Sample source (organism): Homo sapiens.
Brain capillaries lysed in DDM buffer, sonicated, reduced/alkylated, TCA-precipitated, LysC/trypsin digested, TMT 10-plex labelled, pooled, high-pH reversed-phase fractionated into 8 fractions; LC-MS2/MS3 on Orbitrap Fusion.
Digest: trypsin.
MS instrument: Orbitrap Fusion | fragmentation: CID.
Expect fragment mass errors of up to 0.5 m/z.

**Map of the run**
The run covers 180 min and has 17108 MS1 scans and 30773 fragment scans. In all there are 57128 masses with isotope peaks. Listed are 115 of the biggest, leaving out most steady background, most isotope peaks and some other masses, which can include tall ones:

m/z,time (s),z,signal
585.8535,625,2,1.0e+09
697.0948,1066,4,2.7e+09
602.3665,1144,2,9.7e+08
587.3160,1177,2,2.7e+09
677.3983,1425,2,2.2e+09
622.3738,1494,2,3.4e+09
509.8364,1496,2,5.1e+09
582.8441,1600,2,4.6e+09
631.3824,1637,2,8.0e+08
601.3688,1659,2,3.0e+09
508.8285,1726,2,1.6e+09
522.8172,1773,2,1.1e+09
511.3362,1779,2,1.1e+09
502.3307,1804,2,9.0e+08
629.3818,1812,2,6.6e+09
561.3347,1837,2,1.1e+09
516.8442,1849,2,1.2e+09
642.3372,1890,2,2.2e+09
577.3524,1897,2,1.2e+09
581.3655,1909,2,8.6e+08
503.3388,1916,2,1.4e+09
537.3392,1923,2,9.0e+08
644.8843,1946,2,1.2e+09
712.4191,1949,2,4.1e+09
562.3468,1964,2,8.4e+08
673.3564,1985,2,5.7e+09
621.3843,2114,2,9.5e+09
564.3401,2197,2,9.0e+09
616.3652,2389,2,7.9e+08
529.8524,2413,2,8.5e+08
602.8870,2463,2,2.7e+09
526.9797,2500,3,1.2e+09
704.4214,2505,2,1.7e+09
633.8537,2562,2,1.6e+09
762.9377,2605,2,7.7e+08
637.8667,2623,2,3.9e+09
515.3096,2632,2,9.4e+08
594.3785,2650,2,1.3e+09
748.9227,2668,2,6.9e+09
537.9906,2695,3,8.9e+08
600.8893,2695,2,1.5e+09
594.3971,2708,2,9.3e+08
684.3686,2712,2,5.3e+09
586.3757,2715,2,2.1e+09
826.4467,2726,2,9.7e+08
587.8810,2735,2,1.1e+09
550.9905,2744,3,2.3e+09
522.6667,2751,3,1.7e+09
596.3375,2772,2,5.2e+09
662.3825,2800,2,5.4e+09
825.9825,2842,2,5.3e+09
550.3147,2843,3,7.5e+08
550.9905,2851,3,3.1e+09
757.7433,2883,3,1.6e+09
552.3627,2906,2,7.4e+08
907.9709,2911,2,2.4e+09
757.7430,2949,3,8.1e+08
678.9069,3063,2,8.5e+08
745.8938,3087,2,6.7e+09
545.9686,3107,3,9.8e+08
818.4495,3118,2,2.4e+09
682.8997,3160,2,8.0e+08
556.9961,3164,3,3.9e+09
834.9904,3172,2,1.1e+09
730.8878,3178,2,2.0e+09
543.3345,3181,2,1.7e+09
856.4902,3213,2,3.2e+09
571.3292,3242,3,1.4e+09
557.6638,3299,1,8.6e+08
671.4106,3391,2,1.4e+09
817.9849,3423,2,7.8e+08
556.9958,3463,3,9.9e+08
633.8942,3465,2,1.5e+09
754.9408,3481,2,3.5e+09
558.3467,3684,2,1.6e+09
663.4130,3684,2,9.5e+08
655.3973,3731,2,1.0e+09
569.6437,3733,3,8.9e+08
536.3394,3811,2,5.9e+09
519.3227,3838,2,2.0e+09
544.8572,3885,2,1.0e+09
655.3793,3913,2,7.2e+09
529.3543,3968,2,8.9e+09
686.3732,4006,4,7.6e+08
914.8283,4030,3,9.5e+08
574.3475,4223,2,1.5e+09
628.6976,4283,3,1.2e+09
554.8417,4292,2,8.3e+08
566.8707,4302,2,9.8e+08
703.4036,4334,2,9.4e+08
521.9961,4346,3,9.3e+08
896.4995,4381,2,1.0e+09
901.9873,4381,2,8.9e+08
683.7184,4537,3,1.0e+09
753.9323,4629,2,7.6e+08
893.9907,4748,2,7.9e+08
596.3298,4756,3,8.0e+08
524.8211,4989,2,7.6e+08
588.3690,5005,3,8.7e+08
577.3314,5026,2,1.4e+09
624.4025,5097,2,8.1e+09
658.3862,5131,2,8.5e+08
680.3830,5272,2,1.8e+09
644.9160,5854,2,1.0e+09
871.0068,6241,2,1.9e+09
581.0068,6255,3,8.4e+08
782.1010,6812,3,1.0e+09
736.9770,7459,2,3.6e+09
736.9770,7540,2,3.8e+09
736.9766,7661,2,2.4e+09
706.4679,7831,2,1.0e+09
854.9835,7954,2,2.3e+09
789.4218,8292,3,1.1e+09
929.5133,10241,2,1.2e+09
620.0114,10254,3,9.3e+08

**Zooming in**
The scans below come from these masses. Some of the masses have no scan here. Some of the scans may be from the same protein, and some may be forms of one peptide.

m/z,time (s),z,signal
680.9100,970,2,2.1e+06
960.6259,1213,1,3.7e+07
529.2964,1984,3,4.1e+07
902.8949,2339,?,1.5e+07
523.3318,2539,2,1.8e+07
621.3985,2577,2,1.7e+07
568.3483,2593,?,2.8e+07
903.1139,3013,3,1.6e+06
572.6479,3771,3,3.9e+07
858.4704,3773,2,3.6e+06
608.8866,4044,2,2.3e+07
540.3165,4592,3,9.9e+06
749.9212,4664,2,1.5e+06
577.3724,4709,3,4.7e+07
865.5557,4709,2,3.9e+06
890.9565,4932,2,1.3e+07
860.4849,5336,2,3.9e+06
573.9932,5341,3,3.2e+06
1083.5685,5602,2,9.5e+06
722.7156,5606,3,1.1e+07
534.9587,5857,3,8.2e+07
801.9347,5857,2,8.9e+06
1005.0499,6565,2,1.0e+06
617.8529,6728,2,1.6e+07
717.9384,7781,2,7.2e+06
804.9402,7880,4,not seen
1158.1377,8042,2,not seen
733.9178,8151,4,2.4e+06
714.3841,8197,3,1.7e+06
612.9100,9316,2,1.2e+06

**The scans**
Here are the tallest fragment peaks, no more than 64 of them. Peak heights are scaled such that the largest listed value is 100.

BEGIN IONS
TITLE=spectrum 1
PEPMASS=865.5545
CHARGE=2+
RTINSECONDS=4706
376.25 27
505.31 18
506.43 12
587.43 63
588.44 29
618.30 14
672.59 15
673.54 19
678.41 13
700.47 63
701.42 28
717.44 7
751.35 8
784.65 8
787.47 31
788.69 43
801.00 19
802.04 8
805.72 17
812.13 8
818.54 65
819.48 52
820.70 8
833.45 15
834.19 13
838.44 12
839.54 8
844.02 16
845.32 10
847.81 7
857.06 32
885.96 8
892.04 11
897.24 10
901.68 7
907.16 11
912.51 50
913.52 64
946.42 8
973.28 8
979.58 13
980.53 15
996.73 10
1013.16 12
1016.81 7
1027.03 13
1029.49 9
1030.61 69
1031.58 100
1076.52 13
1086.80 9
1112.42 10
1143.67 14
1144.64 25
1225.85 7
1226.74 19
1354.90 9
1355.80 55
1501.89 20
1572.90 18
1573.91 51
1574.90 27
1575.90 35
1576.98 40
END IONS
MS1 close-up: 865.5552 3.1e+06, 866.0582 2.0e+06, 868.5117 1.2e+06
ID: [TMT6plex]-K[TMT6plex]IPDTVLEK[TMT6plex] [near certain]
Protein: DNA-dependent protein kinase catalytic subunit (PRKDC, P78527)
What each peak is: 376.25 (y1), 505.31 (y2), 618.30 (y3), 717.44 (y4), 818.54 (y5), 1030.61 (y7), 1143.67 (y8), 587.43 (b1), 700.47 (b2), 912.51 (b4), 1225.85 (b7), 1354.90 (b8), 672.59 (a2), 588.44 (b1 isotope), 701.42 (b2 isotope)

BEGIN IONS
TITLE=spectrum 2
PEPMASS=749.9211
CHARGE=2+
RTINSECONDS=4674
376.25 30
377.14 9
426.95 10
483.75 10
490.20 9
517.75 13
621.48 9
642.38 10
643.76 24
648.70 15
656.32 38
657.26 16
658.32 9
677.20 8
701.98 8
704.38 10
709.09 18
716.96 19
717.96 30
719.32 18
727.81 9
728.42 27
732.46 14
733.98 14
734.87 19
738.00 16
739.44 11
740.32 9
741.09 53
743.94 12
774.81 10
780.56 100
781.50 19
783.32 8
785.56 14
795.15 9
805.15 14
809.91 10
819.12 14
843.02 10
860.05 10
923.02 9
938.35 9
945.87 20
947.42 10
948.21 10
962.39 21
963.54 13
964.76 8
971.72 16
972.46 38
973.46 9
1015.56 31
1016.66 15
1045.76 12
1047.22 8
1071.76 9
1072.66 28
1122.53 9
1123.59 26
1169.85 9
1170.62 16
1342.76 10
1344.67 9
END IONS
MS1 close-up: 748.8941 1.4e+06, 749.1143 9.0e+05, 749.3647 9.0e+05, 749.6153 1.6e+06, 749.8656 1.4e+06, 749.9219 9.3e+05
ID: [TMT6plex]-FIATC[Carbamidomethyl]SVDK[TMT6plex] [likely]
Protein: Apoptotic protease-activating factor 1 (APAF1, O14727), if the peptide is right
What each peak is: 376.25 (y1), 938.35 (y6), 1122.53 (y8), 490.20 (b2), 1123.59 (b8), 741.09 (parent-H2O++)

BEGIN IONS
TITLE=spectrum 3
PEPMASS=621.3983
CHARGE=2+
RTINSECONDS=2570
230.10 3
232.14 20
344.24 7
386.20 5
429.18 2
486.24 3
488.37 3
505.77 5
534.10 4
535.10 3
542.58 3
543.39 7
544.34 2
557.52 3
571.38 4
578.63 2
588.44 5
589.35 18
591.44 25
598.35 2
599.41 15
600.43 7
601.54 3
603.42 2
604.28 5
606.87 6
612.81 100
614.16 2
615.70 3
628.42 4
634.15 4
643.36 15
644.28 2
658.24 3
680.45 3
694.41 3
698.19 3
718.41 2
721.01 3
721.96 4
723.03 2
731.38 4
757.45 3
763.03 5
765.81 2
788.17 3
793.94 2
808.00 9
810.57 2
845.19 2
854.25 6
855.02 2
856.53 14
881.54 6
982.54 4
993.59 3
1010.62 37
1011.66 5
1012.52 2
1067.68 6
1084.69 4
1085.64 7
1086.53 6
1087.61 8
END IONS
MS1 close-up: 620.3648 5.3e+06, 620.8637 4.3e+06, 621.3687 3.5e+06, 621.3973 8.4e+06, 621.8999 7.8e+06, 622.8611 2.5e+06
ID: [TMT6plex]-RVVLLAEGR [near certain]
Protein: S-adenosylhomocysteine hydrolase-like protein 1 (AHCYL1, O43865)
What each peak is: 232.14 (y2), 757.45 (y7), 856.53 (y8), 386.20 (b1), 810.57 (b5), 881.54 (b6), 1010.62 (b7), 1067.68 (b8), 344.24 (y3-NH3), 680.45 (b4-NH3), 993.59 (b7-NH3), 612.81 (parent-H2O++), 1011.66 (b7 isotope)

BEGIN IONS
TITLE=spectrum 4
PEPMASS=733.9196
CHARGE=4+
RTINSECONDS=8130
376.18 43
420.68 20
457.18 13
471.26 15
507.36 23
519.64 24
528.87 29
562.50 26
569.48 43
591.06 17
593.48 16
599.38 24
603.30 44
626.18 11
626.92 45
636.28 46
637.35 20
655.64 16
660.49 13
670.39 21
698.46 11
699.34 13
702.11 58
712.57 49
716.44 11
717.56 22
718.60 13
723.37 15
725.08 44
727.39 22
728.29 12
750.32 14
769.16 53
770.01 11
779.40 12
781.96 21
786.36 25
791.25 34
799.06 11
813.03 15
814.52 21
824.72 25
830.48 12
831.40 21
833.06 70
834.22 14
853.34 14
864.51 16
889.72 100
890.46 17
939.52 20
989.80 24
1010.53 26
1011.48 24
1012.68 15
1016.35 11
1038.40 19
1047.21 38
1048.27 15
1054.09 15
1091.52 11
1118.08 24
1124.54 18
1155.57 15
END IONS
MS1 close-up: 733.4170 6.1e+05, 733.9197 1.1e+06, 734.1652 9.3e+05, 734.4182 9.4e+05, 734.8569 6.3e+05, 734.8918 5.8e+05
ID: [TMT6plex]-AGLQQLDTVLQLNERPVEHWK[TMT6plex] [very likely]
Protein: Regulator of G-protein signaling 3 (RGS3, P49796)
What each peak is: 376.18 (y1), 562.50 (y2), 699.34 (y3), 591.06 (y7++), 712.57 (y9++), 769.16 (y10++), 833.06 (y11++), 889.72 (y12++), 989.80 (y14++), 1047.21 (y15++), 471.26 (b3), 599.38 (b4), 727.39 (b5), 1155.57 (b9), 791.25 (b19+++), 728.29 (b5 isotope)

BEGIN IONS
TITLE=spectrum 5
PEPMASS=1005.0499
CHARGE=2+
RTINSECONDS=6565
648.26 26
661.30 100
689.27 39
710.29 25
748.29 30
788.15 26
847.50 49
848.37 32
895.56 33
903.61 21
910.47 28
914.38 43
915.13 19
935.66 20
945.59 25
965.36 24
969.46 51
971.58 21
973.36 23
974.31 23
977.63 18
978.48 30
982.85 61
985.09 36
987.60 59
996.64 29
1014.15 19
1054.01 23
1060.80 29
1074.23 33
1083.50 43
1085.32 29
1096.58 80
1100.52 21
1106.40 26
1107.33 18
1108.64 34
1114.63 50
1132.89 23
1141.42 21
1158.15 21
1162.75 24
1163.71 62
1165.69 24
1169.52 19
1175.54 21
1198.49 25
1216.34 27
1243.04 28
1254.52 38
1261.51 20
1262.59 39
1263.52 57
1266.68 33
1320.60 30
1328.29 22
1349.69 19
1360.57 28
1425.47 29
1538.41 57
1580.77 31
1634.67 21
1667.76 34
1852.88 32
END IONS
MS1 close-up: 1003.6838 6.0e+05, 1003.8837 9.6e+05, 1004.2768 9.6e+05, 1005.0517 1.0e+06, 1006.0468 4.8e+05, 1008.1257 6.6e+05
ID: no reliable match

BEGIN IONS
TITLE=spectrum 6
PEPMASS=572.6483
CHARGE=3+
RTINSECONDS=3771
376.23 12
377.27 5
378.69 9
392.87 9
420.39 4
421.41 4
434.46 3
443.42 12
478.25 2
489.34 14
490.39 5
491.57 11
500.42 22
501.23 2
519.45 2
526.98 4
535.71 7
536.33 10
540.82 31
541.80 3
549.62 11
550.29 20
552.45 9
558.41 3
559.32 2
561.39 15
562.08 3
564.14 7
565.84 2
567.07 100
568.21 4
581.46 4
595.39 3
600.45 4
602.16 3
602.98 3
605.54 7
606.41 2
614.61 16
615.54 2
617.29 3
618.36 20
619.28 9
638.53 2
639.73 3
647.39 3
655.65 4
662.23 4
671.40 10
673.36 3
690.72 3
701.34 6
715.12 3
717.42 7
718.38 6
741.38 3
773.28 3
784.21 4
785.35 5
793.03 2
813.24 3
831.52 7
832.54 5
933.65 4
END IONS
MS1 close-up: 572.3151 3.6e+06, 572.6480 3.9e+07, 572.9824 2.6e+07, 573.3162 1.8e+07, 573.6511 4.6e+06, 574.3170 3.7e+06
ID: [TMT6plex]-WC[Carbamidomethyl]AHTNVELK[TMT6plex] [near certain]
Protein: DNA-dependent protein kinase catalytic subunit (PRKDC, P78527)
What each peak is: 376.23 (y1), 489.34 (y2), 618.36 (y3), 717.42 (y4), 831.52 (y5), 392.87 (b4++), 443.42 (b5++), 500.42 (b6++), 549.62 (b7++), 614.61 (b8++), 540.82 (b7-H2O++), 490.39 (y2 isotope)

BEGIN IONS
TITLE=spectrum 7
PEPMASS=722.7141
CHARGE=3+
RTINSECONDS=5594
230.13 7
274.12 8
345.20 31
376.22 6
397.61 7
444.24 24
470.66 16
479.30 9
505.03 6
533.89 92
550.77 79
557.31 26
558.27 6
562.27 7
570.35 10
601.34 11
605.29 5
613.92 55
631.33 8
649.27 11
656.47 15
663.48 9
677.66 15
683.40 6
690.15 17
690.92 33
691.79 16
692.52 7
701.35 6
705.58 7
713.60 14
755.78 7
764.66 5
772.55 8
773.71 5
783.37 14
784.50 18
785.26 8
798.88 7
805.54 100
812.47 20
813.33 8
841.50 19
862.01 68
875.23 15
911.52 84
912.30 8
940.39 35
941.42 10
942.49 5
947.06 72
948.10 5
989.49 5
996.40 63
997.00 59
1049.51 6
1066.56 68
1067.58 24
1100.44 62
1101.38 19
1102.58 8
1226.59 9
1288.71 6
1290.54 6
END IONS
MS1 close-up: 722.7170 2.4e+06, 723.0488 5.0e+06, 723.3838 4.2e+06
ID: [TMT6plex]-QGFSYQC[Carbamidomethyl]PQGQVIVAVR [near certain]
Protein: Dermatopontin (DPT, Q07507)
What each peak is: 274.12 (y2), 345.20 (y3), 444.24 (y4), 557.31 (y5), 656.47 (y6), 784.50 (y7), 841.50 (y8), 1066.56 (y10), 533.89 (y10++), 1226.59 (y11), 613.92 (y11++), 677.66 (y12++), 562.27 (b3), 649.27 (b4), 812.47 (b5), 940.39 (b6), 470.66 (b6++), 1100.44 (b7), 550.77 (b7++), 663.48 (b9++), 755.78 (b11++), 805.54 (b12++), 862.01 (b13++), 911.52 (b14++), 947.06 (b15++), 996.40 (b16++), 1049.51 (y10-NH3), 631.33 (b4-H2O), 558.27 (y5 isotope), 813.33 (b5 isotope), 941.42 (b6 isotope), 1067.58 (y10 isotope), 1101.38 (b7 isotope)

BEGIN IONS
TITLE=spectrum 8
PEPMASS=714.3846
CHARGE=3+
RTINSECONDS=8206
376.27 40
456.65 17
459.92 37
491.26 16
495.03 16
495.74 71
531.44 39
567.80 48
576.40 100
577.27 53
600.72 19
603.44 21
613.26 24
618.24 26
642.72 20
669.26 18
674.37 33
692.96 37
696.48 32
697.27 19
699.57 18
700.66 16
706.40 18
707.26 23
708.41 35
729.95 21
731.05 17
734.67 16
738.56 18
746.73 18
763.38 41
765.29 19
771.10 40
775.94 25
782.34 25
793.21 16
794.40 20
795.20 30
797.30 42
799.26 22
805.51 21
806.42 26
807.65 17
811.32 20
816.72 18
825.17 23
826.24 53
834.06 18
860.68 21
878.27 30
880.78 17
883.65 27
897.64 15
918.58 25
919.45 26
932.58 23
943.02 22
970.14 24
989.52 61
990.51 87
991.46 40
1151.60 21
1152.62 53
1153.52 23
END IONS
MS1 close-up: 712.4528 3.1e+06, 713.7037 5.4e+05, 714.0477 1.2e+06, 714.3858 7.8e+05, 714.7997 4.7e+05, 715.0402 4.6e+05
ID: [TMT6plex]-GNSIFGLAPM[Oxidation]LSDTDK[TMT6plex] isolated at M+1 [toss-up] or [TMT6plex]-GNSIFGLAP[Oxidation]MLSDTDK[TMT6plex] isolated at M+1 [long shot] or [TMT6plex]-GN[Deamidated]SIFGLAPM[Oxidation]LSDTDK[TMT6plex] [long shot]
Protein: Alkaline phosphatase, tissue-nonspecific isozyme (ALPL, P05186)
What each peak is, taking the likeliest candidate: 376.27 (y1), 491.26 (y2), 707.26 (y4), 794.40 (y5), 1151.60 (y8), 576.40 (y8++), 805.51 (b6), 918.58 (b7), 989.52 (b8), 495.74 (b8++)

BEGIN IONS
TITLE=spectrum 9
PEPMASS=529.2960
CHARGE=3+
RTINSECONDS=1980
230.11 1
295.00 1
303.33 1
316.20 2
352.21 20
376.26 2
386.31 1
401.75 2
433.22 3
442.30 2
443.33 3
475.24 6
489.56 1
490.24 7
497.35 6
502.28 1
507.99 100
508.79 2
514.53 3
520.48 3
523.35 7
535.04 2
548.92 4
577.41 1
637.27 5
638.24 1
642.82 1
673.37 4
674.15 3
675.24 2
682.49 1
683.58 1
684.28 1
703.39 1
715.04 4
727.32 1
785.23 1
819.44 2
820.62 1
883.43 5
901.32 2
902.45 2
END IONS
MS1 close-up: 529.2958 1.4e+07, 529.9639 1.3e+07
ID: [TMT6plex]-RTTDVM[Oxidation]FGGK[TMT6plex] [near certain]
Protein: S-adenosylhomocysteine hydrolase-like protein 1 (AHCYL1, O43865)
What each peak is: 433.22 (y2), 490.24 (y3), 637.27 (y4), 883.43 (y6), 352.21 (b4++), 475.24 (b6++), 548.92 (b7++), 523.35 (parent-H2O+++), 638.24 (y4 isotope)

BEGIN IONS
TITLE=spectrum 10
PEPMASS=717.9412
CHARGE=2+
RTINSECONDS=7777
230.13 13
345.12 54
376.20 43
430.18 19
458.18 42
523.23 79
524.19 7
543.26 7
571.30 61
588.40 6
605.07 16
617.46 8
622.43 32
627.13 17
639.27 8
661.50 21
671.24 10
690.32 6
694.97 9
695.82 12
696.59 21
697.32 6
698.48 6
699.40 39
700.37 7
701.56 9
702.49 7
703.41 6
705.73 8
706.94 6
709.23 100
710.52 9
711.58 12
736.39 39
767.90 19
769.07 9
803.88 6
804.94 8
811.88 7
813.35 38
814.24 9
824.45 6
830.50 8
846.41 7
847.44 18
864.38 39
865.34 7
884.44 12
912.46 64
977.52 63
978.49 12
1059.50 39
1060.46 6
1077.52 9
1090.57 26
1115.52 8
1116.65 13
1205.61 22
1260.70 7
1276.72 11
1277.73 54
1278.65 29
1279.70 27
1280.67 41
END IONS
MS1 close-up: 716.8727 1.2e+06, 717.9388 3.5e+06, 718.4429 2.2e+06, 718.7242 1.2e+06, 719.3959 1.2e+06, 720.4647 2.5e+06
ID: [TMT6plex]-DILQNVFK[TMT6plex] [near certain]
Protein: ATP-dependent DNA helicase Q1 (RECQL, P46063)
What each peak is: 376.20 (y1), 523.23 (y2), 622.43 (y3), 736.39 (y4), 864.38 (y5), 977.52 (y6), 1090.57 (y7), 345.12 (b1), 458.18 (b2), 571.30 (b3), 699.40 (b4), 813.35 (b5), 912.46 (b6), 1059.50 (b7), 846.41 (y5-H2O), 847.44 (y5-NH3), 430.18 (a2), 543.26 (a3), 884.44 (a6), 709.23 (parent-H2O++), 524.19 (y2 isotope), 700.37 (b4 isotope), 814.24 (b5 isotope), 865.34 (y5 isotope), 978.49 (y6 isotope), 1060.46 (b7 isotope)

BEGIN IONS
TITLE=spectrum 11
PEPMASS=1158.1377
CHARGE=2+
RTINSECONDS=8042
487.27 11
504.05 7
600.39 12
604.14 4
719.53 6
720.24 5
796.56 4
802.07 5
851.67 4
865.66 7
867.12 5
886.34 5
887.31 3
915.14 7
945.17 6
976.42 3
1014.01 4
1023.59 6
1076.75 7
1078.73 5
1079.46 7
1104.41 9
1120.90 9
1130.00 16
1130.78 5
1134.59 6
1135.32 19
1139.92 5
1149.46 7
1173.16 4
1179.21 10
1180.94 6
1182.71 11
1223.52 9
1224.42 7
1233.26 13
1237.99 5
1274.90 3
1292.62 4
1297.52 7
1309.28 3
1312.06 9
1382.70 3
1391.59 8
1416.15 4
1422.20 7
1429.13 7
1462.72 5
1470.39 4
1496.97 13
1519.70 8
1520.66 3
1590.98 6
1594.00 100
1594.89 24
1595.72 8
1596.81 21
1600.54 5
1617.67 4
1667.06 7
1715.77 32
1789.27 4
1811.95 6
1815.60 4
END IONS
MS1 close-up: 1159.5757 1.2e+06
ID: [TMT6plex]-SLGLPVGAVINC[Carbamidomethyl]ADNTGAK[TMT6plex] [near certain]
Protein: Large ribosomal subunit protein uL14 (RPL23, P62829)
What each peak is: 1292.62 (y10), 1391.59 (y11), 1462.72 (y12), 1519.70 (y13), 1715.77 (y15), 915.14 (y16++), 487.27 (b3), 600.39 (b4), 796.56 (b6), 1023.59 (b9), 1596.81 (b14), 1382.70 (a12), 1520.66 (y13 isotope)

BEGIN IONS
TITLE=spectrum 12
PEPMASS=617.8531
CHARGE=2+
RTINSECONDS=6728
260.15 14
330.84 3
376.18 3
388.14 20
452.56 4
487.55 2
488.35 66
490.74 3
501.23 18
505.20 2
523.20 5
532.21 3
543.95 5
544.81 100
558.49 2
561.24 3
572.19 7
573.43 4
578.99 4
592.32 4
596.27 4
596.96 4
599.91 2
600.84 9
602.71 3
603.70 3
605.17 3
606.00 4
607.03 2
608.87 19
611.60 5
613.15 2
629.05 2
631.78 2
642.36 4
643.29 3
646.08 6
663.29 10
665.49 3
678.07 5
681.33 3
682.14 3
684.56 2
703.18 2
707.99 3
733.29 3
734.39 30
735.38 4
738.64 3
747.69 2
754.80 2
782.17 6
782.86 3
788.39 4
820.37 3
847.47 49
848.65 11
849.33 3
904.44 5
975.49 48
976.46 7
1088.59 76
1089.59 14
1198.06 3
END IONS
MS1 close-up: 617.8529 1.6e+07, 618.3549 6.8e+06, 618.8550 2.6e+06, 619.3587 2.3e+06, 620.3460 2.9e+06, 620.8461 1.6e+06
ID: [TMT6plex]-FQSAAIGALQ [near certain]
Protein: Histone H3.3 (H3-3A, P84243) (or a close relative)
What each peak is: 260.15 (y2), 388.14 (y4), 501.23 (y5), 572.19 (y6), 505.20 (b2), 592.32 (b3), 663.29 (b4), 734.39 (b5), 847.47 (b6), 904.44 (b7), 975.49 (b8), 1088.59 (b9), 608.87 (parent-H2O++), 735.38 (b5 isotope), 848.65 (b6 isotope), 976.46 (b8 isotope), 1089.59 (b9 isotope)

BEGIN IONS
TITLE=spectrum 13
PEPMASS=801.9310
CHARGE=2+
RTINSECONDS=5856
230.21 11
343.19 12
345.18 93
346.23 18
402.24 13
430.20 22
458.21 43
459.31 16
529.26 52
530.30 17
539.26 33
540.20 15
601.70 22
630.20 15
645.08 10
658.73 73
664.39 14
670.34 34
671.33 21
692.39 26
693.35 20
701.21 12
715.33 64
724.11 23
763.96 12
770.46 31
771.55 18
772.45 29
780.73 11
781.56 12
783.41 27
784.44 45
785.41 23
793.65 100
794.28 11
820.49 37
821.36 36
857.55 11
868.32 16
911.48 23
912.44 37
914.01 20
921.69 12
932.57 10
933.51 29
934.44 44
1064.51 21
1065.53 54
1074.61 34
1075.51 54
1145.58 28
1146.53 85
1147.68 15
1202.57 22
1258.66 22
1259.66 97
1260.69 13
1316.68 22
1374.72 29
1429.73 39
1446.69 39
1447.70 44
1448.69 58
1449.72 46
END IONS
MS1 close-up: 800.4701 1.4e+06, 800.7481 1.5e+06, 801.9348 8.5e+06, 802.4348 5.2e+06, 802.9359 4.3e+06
ID: [TMT6plex]-DIAYQLMHNIR [near certain]
Protein: Alkaline phosphatase, tissue-nonspecific isozyme (ALPL, P05186)
What each peak is: 402.24 (y3), 539.26 (y4), 670.34 (y5), 783.41 (y6), 911.48 (y7), 1074.61 (y8), 1145.58 (y9), 1258.66 (y10), 345.18 (b1), 458.21 (b2), 529.26 (b3), 692.39 (b4), 820.49 (b5), 933.51 (b6), 1064.51 (b7), 430.20 (a2), 664.39 (a4), 459.31 (b2 isotope), 530.30 (b3 isotope), 540.20 (y4 isotope)

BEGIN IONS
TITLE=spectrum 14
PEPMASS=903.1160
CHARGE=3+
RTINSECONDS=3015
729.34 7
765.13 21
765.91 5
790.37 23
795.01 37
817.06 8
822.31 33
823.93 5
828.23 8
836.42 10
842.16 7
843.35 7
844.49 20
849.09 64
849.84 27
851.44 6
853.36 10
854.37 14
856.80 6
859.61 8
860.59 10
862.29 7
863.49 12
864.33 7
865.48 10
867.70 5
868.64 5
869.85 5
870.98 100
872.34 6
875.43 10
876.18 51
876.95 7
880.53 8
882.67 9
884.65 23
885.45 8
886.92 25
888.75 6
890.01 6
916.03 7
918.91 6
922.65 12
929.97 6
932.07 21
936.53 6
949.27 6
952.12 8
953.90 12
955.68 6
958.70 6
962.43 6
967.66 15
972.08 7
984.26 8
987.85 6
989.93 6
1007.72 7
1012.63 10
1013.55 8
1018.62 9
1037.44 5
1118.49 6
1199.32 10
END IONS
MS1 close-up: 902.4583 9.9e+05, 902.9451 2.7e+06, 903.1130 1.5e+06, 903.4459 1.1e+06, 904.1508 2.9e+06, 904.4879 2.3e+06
ID: no reliable match

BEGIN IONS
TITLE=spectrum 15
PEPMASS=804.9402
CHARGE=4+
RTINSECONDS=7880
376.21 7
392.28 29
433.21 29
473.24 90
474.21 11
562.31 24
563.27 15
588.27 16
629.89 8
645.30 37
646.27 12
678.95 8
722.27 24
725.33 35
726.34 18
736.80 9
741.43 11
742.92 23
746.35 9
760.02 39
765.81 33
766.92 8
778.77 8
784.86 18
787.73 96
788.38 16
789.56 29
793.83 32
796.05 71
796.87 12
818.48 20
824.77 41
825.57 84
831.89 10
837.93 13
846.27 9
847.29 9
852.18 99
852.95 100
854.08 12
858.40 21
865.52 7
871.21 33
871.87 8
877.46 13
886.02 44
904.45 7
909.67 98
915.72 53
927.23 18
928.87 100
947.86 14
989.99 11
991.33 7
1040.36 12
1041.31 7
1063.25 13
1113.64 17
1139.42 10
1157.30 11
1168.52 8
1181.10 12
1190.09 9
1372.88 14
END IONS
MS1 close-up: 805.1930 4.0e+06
ID: [TMT6plex]-K[TMT6plex]PVPPSPEDLSVIC[Carbamidomethyl]FTSGTTGDPK[TMT6plex] [near certain]
Protein: Long-chain-fatty-acid--CoA ligase 5 (ACSL5, Q9ULC5)
What each peak is: 376.21 (y1), 473.24 (y2), 588.27 (y3), 645.30 (y4), 746.35 (y5), 904.45 (y7), 991.33 (y8), 392.28 (b3++), 760.02 (b10++), 852.95 (b12++), 909.67 (b13++), 989.99 (b14++), 1063.25 (b15++), 1113.64 (b16++), 1157.30 (b17++), 1372.88 (b22++), 474.21 (y2 isotope), 646.27 (y4 isotope)

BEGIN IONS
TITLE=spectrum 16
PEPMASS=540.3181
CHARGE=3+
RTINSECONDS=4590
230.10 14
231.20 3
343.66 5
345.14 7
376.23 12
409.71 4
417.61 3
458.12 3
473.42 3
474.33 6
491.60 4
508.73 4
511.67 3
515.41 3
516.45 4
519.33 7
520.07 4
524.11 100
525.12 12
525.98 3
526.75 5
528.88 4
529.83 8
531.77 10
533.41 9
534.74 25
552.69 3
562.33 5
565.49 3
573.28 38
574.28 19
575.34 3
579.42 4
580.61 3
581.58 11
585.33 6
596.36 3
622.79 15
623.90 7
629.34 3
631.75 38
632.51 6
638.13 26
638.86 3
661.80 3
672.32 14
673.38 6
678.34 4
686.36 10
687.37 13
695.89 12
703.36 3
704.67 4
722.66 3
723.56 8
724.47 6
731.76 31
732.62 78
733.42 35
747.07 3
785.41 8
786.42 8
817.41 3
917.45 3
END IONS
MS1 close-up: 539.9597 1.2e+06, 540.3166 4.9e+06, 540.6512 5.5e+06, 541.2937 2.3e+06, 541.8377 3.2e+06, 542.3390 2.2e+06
ID: [TMT6plex]-DIDVIMGGGRK[TMT6plex] [near certain]
Protein: Alkaline phosphatase, tissue-nonspecific isozyme (ALPL, P05186)
What each peak is: 376.23 (y1), 703.36 (y5), 474.33 (y7++), 524.11 (y8++), 581.58 (y9++), 638.13 (y10++), 345.14 (b1), 458.12 (b2), 573.28 (b3), 672.32 (b4), 785.41 (b5), 622.79 (b10++), 686.36 (y5-NH3), 673.38 (b4 isotope)

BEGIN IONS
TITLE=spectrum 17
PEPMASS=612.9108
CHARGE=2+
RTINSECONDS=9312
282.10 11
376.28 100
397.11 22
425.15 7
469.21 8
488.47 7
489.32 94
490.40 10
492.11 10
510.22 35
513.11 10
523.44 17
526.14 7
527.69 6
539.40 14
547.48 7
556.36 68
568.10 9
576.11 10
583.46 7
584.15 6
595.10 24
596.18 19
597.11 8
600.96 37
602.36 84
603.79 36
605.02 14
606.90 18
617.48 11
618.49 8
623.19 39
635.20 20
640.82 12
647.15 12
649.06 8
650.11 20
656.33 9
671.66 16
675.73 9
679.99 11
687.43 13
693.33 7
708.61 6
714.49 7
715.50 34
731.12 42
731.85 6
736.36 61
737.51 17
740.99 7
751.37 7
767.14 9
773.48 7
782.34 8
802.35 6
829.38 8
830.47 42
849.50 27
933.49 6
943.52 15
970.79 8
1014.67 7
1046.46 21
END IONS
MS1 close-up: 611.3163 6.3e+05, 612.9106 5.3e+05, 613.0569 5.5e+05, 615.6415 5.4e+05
ID: IPALDLLIK[TMT6plex] [near certain]
Protein: DNA-dependent protein kinase catalytic subunit (PRKDC, P78527)
What each peak is: 376.28 (y1), 489.32 (y2), 602.36 (y3), 715.50 (y4), 830.47 (y5), 943.52 (y6), 1014.67 (y7), 556.36 (y8++), 282.10 (b3), 510.22 (b5), 623.19 (b6), 736.36 (b7), 849.50 (b8), 492.11 (b5-H2O), 603.79 (parent-H2O++), 490.40 (y2 isotope), 737.51 (b7 isotope)

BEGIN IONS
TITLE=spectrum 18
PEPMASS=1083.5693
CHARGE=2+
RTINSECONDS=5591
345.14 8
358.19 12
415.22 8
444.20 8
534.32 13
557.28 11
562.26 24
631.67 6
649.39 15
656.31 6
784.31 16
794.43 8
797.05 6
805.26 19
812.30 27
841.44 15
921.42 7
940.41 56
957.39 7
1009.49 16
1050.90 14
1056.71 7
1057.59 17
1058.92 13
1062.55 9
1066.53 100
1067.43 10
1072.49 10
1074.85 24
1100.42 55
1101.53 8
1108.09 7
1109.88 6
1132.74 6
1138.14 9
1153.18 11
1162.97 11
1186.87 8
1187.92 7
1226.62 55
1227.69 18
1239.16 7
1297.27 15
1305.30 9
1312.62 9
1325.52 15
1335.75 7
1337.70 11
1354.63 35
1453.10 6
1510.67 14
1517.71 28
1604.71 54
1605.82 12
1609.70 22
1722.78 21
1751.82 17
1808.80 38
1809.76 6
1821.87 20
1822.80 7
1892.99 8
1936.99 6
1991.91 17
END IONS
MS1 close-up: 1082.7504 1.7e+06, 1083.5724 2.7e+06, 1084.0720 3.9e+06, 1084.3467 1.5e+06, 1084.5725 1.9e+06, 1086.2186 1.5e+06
Same neutral mass as scan 7, at another charge and at about the same time. Recurring here: scan 7's b7, y3, y4, y5, y6, y8, y10 and y11.
ID: [TMT6plex]-QGFSYQC[Carbamidomethyl]PQGQVIVAVR [near certain]
Protein: Dermatopontin (DPT, Q07507)
What each peak is: 345.14 (y3), 444.20 (y4), 557.28 (y5), 656.31 (y6), 841.44 (y8), 1066.53 (y10), 1226.62 (y11), 1354.63 (y12), 1517.71 (y13), 1604.71 (y14), 1751.82 (y15), 1808.80 (y16), 358.19 (b1), 415.22 (b2), 562.26 (b3), 649.39 (b4), 812.30 (b5), 940.41 (b6), 1100.42 (b7), 1325.52 (b9), 1510.67 (b11), 1609.70 (b12), 1722.78 (b13), 1821.87 (b14), 1892.99 (b15), 1991.91 (b16), 1337.70 (y12-NH3), 534.32 (a3), 1072.49 (a7), 784.31 (a5 or y7), 1067.43 (y10 isotope), 1101.53 (b7 isotope), 1227.69 (y11 isotope), 1605.82 (y14 isotope), 1809.76 (y16 isotope), 1822.80 (b14 isotope)

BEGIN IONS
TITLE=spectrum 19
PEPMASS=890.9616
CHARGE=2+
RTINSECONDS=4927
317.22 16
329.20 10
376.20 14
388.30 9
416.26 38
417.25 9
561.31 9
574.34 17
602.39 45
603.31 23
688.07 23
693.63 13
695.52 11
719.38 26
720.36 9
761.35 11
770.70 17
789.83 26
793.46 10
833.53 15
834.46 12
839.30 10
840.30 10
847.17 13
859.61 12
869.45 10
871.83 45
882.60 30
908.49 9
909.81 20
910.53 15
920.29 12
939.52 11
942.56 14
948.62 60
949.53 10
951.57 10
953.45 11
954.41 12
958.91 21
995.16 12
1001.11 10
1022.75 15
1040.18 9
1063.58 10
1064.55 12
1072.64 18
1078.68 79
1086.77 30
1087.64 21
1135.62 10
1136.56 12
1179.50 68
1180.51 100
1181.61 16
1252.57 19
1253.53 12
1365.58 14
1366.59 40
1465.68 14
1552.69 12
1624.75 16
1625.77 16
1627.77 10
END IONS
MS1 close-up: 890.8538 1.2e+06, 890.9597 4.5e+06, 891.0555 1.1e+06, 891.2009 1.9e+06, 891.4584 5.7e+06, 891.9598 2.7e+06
ID: [TMT6plex]-SVWPENTMC[Carbamidomethyl]AK[TMT6plex] [near certain]
Protein: Protein 4.2 (EPB42, P16452)
What each peak is: 376.20 (y1), 839.30 (y5), 953.45 (y6), 1179.50 (y8), 1365.58 (y9), 317.22 (b1), 416.26 (b2), 602.39 (b3), 942.56 (b6), 1064.55 (y7-H2O), 388.30 (a2), 574.34 (a3), 417.25 (b2 isotope), 603.31 (b3 isotope)

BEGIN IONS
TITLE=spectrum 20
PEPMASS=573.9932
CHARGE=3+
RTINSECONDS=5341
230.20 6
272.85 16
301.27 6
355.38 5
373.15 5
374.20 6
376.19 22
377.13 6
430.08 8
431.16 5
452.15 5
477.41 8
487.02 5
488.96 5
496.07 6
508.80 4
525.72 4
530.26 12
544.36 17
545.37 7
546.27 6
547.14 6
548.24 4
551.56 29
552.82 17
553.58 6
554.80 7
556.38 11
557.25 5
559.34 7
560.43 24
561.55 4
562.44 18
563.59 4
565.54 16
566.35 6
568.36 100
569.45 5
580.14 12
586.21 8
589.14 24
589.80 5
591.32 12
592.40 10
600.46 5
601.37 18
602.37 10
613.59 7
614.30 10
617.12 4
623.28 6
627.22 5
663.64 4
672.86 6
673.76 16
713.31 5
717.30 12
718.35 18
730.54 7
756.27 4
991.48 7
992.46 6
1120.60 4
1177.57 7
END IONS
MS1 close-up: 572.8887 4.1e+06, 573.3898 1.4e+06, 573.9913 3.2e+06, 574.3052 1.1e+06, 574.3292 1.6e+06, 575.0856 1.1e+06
ID: [TMT6plex]-FTLPGSGTEGPAK[TMT6plex] [near certain]
Protein: Protein rogdi homolog (ROGDI, Q9GZN7)
What each peak is: 376.19 (y1), 544.36 (y3), 272.85 (y3++), 601.37 (y4), 301.27 (y4++), 730.54 (y5), 565.54 (y10++), 591.32 (b3), 560.43 (b9++), 589.14 (b10++), 556.38 (y10-H2O++), 551.56 (b9-H2O++), 568.36 (parent-H2O+++), 545.37 (y3 isotope)

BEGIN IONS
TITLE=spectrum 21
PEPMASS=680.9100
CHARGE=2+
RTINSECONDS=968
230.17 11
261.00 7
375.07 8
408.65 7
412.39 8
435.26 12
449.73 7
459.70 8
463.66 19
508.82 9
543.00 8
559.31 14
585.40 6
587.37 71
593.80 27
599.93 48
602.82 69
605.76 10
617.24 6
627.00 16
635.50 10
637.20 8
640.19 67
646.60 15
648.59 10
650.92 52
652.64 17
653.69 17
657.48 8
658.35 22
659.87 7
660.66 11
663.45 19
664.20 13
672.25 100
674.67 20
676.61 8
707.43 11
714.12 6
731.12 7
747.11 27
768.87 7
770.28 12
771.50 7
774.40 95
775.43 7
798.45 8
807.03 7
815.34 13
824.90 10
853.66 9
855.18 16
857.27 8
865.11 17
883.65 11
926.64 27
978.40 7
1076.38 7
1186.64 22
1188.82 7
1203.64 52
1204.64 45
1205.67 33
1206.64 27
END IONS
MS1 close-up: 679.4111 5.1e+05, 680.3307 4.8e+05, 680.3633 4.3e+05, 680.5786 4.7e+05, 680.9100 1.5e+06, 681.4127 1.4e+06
ID: [TMT6plex]-K[TMT6plex]PNQPYR [likely]
Protein: Long-chain-fatty-acid--CoA ligase 5 (ACSL5, Q9ULC5), if the peptide is right
What each peak is: 435.26 (y3), 774.40 (y6), 587.37 (b1), 798.45 (b3), 926.64 (b4), 1186.64 (b6), 593.80 (b6++), 559.31 (a1), 672.25 (parent-H2O++), 775.43 (y6 isotope)

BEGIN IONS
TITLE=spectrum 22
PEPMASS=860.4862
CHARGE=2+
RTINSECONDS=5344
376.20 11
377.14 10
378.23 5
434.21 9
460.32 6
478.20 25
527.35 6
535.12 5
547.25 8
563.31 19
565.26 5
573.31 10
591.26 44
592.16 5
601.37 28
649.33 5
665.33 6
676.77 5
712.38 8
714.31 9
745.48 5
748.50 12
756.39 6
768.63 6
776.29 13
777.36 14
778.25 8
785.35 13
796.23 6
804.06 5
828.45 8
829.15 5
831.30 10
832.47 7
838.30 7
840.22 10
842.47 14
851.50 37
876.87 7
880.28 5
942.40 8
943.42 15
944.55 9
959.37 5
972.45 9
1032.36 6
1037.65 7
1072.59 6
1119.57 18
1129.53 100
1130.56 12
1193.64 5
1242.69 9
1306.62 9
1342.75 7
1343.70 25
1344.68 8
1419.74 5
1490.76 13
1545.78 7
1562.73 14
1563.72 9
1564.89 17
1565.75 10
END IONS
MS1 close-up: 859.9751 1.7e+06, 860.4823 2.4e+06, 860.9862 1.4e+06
The same neutral mass as scan 20, at another charge and at about the same time. Shared peaks include that scan's b3, y1, y4 and y10++.
ID: [TMT6plex]-FTLPGSGTEGPAK[TMT6plex] [near certain]
Protein: Protein rogdi homolog (ROGDI, Q9GZN7)
What each peak is: 376.20 (y1), 601.37 (y4), 831.30 (y6), 1032.36 (y9), 1129.53 (y10), 565.26 (y10++), 1242.69 (y11), 1343.70 (y12), 377.14 (b1), 478.20 (b2), 591.26 (b3), 745.48 (b5), 1119.57 (b9), 527.35 (y3-NH3), 712.38 (y5-H2O), 460.32 (b2-H2O), 573.31 (b3-H2O), 972.45 (b8-H2O), 563.31 (a3), 851.50 (parent-H2O++), 592.16 (b3 isotope), 1130.56 (y10 isotope)

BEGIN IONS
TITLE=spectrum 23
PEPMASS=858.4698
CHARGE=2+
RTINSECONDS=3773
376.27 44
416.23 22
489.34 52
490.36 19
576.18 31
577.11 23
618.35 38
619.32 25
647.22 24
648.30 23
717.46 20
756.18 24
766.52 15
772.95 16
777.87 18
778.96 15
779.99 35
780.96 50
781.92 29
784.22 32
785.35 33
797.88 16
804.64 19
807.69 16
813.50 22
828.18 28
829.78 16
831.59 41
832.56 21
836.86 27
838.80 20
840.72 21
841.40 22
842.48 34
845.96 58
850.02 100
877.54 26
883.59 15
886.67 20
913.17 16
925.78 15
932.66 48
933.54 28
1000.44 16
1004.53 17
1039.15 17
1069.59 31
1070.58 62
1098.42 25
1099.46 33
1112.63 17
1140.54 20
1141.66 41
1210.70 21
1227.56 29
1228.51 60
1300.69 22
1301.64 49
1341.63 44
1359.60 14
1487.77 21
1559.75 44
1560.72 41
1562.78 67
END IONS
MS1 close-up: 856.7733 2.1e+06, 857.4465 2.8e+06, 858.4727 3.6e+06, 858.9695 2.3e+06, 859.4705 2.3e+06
The same neutral mass as scan 6, at another charge and at about the same time. Recurring here: that scan's y1, y2, y3, y4 and y5.
ID: [TMT6plex]-WC[Carbamidomethyl]AHTNVELK[TMT6plex] [near certain]
Protein: DNA-dependent protein kinase catalytic subunit (PRKDC, P78527)
What each peak is: 376.27 (y1), 489.34 (y2), 618.35 (y3), 717.46 (y4), 831.59 (y5), 932.66 (y6), 1069.59 (y7), 1140.54 (y8), 1300.69 (y9), 416.23 (b1), 576.18 (b2), 647.22 (b3), 784.22 (b4), 1098.42 (b7), 1227.56 (b8), 813.50 (y5-H2O), 490.36 (y2 isotope), 832.56 (y5 isotope), 933.54 (y6 isotope)

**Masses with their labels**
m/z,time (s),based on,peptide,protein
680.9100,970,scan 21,[TMT6plex]-K[TMT6plex]PNQPYR (uncertain),"ACSL5, if the peptide is right"
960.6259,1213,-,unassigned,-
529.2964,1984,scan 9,[TMT6plex]-RTTDVM[Oxidation]FGGK[TMT6plex],AHCYL1
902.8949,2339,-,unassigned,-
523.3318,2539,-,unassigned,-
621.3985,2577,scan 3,[TMT6plex]-RVVLLAEGR,AHCYL1
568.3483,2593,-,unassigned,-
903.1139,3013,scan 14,unassigned,-
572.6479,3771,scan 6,[TMT6plex]-WC[Carbamidomethyl]AHTNVELK[TMT6plex],PRKDC
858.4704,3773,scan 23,[TMT6plex]-WC[Carbamidomethyl]AHTNVELK[TMT6plex],PRKDC
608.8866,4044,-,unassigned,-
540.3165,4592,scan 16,[TMT6plex]-DIDVIMGGGRK[TMT6plex],ALPL
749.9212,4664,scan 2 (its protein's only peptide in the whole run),[TMT6plex]-FIATC[Carbamidomethyl]SVDK[TMT6plex] (uncertain),"APAF1, if the peptide is right (rests on one peptide)"
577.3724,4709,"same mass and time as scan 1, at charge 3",[TMT6plex]-K[TMT6plex]IPDTVLEK[TMT6plex],PRKDC
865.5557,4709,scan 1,[TMT6plex]-K[TMT6plex]IPDTVLEK[TMT6plex],PRKDC
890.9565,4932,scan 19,[TMT6plex]-SVWPENTMC[Carbamidomethyl]AK[TMT6plex],EPB42
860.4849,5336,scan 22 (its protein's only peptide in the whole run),[TMT6plex]-FTLPGSGTEGPAK[TMT6plex],ROGDI (rests on one peptide)
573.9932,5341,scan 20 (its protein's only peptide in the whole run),[TMT6plex]-FTLPGSGTEGPAK[TMT6plex],ROGDI (rests on one peptide)
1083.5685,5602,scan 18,[TMT6plex]-QGFSYQC[Carbamidomethyl]PQGQVIVAVR,DPT
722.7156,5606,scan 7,[TMT6plex]-QGFSYQC[Carbamidomethyl]PQGQVIVAVR,DPT
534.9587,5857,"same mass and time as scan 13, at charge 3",[TMT6plex]-DIAYQLMHNIR,ALPL
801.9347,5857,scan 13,[TMT6plex]-DIAYQLMHNIR,ALPL
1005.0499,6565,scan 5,unassigned,-
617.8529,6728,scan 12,[TMT6plex]-FQSAAIGALQ,H3-3A (or a close relative)
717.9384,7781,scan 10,[TMT6plex]-DILQNVFK[TMT6plex],RECQL
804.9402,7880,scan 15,[TMT6plex]-K[TMT6plex]PVPPSPEDLSVIC[Carbamidomethyl]FTSGTTGDPK[TMT6plex],ACSL5
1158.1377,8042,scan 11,[TMT6plex]-SLGLPVGAVINC[Carbamidomethyl]ADNTGAK[TMT6plex],RPL23
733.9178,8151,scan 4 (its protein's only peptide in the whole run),[TMT6plex]-AGLQQLDTVLQLNERPVEHWK[TMT6plex],RGS3 (rests on one peptide)
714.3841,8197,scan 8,[TMT6plex]-GNSIFGLAPM[Oxidation]LSDTDK[TMT6plex] isolated at M+1 (modification uncertain),ALPL
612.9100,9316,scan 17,IPALDLLIK[TMT6plex],PRKDC

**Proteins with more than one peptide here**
- Scans 1, 6, 17 and 23: 3 peptides of DNA-dependent protein kinase catalytic subunit (PRKDC, P78527). These scans cover residues 125-133, 165-173 and 300-309 of its 4128 residues.
- Scans 3 and 9: 2 peptides of S-adenosylhomocysteine hydrolase-like protein 1 (AHCYL1, O43865). These scans cover residues 303-312 and 433-441 of its 530 residues.
- Scans 8, 13 and 16: 3 peptides of Alkaline phosphatase, tissue-nonspecific isozyme (ALPL, P05186). These scans cover residues 203-224 and 392-407 of its 524 residues.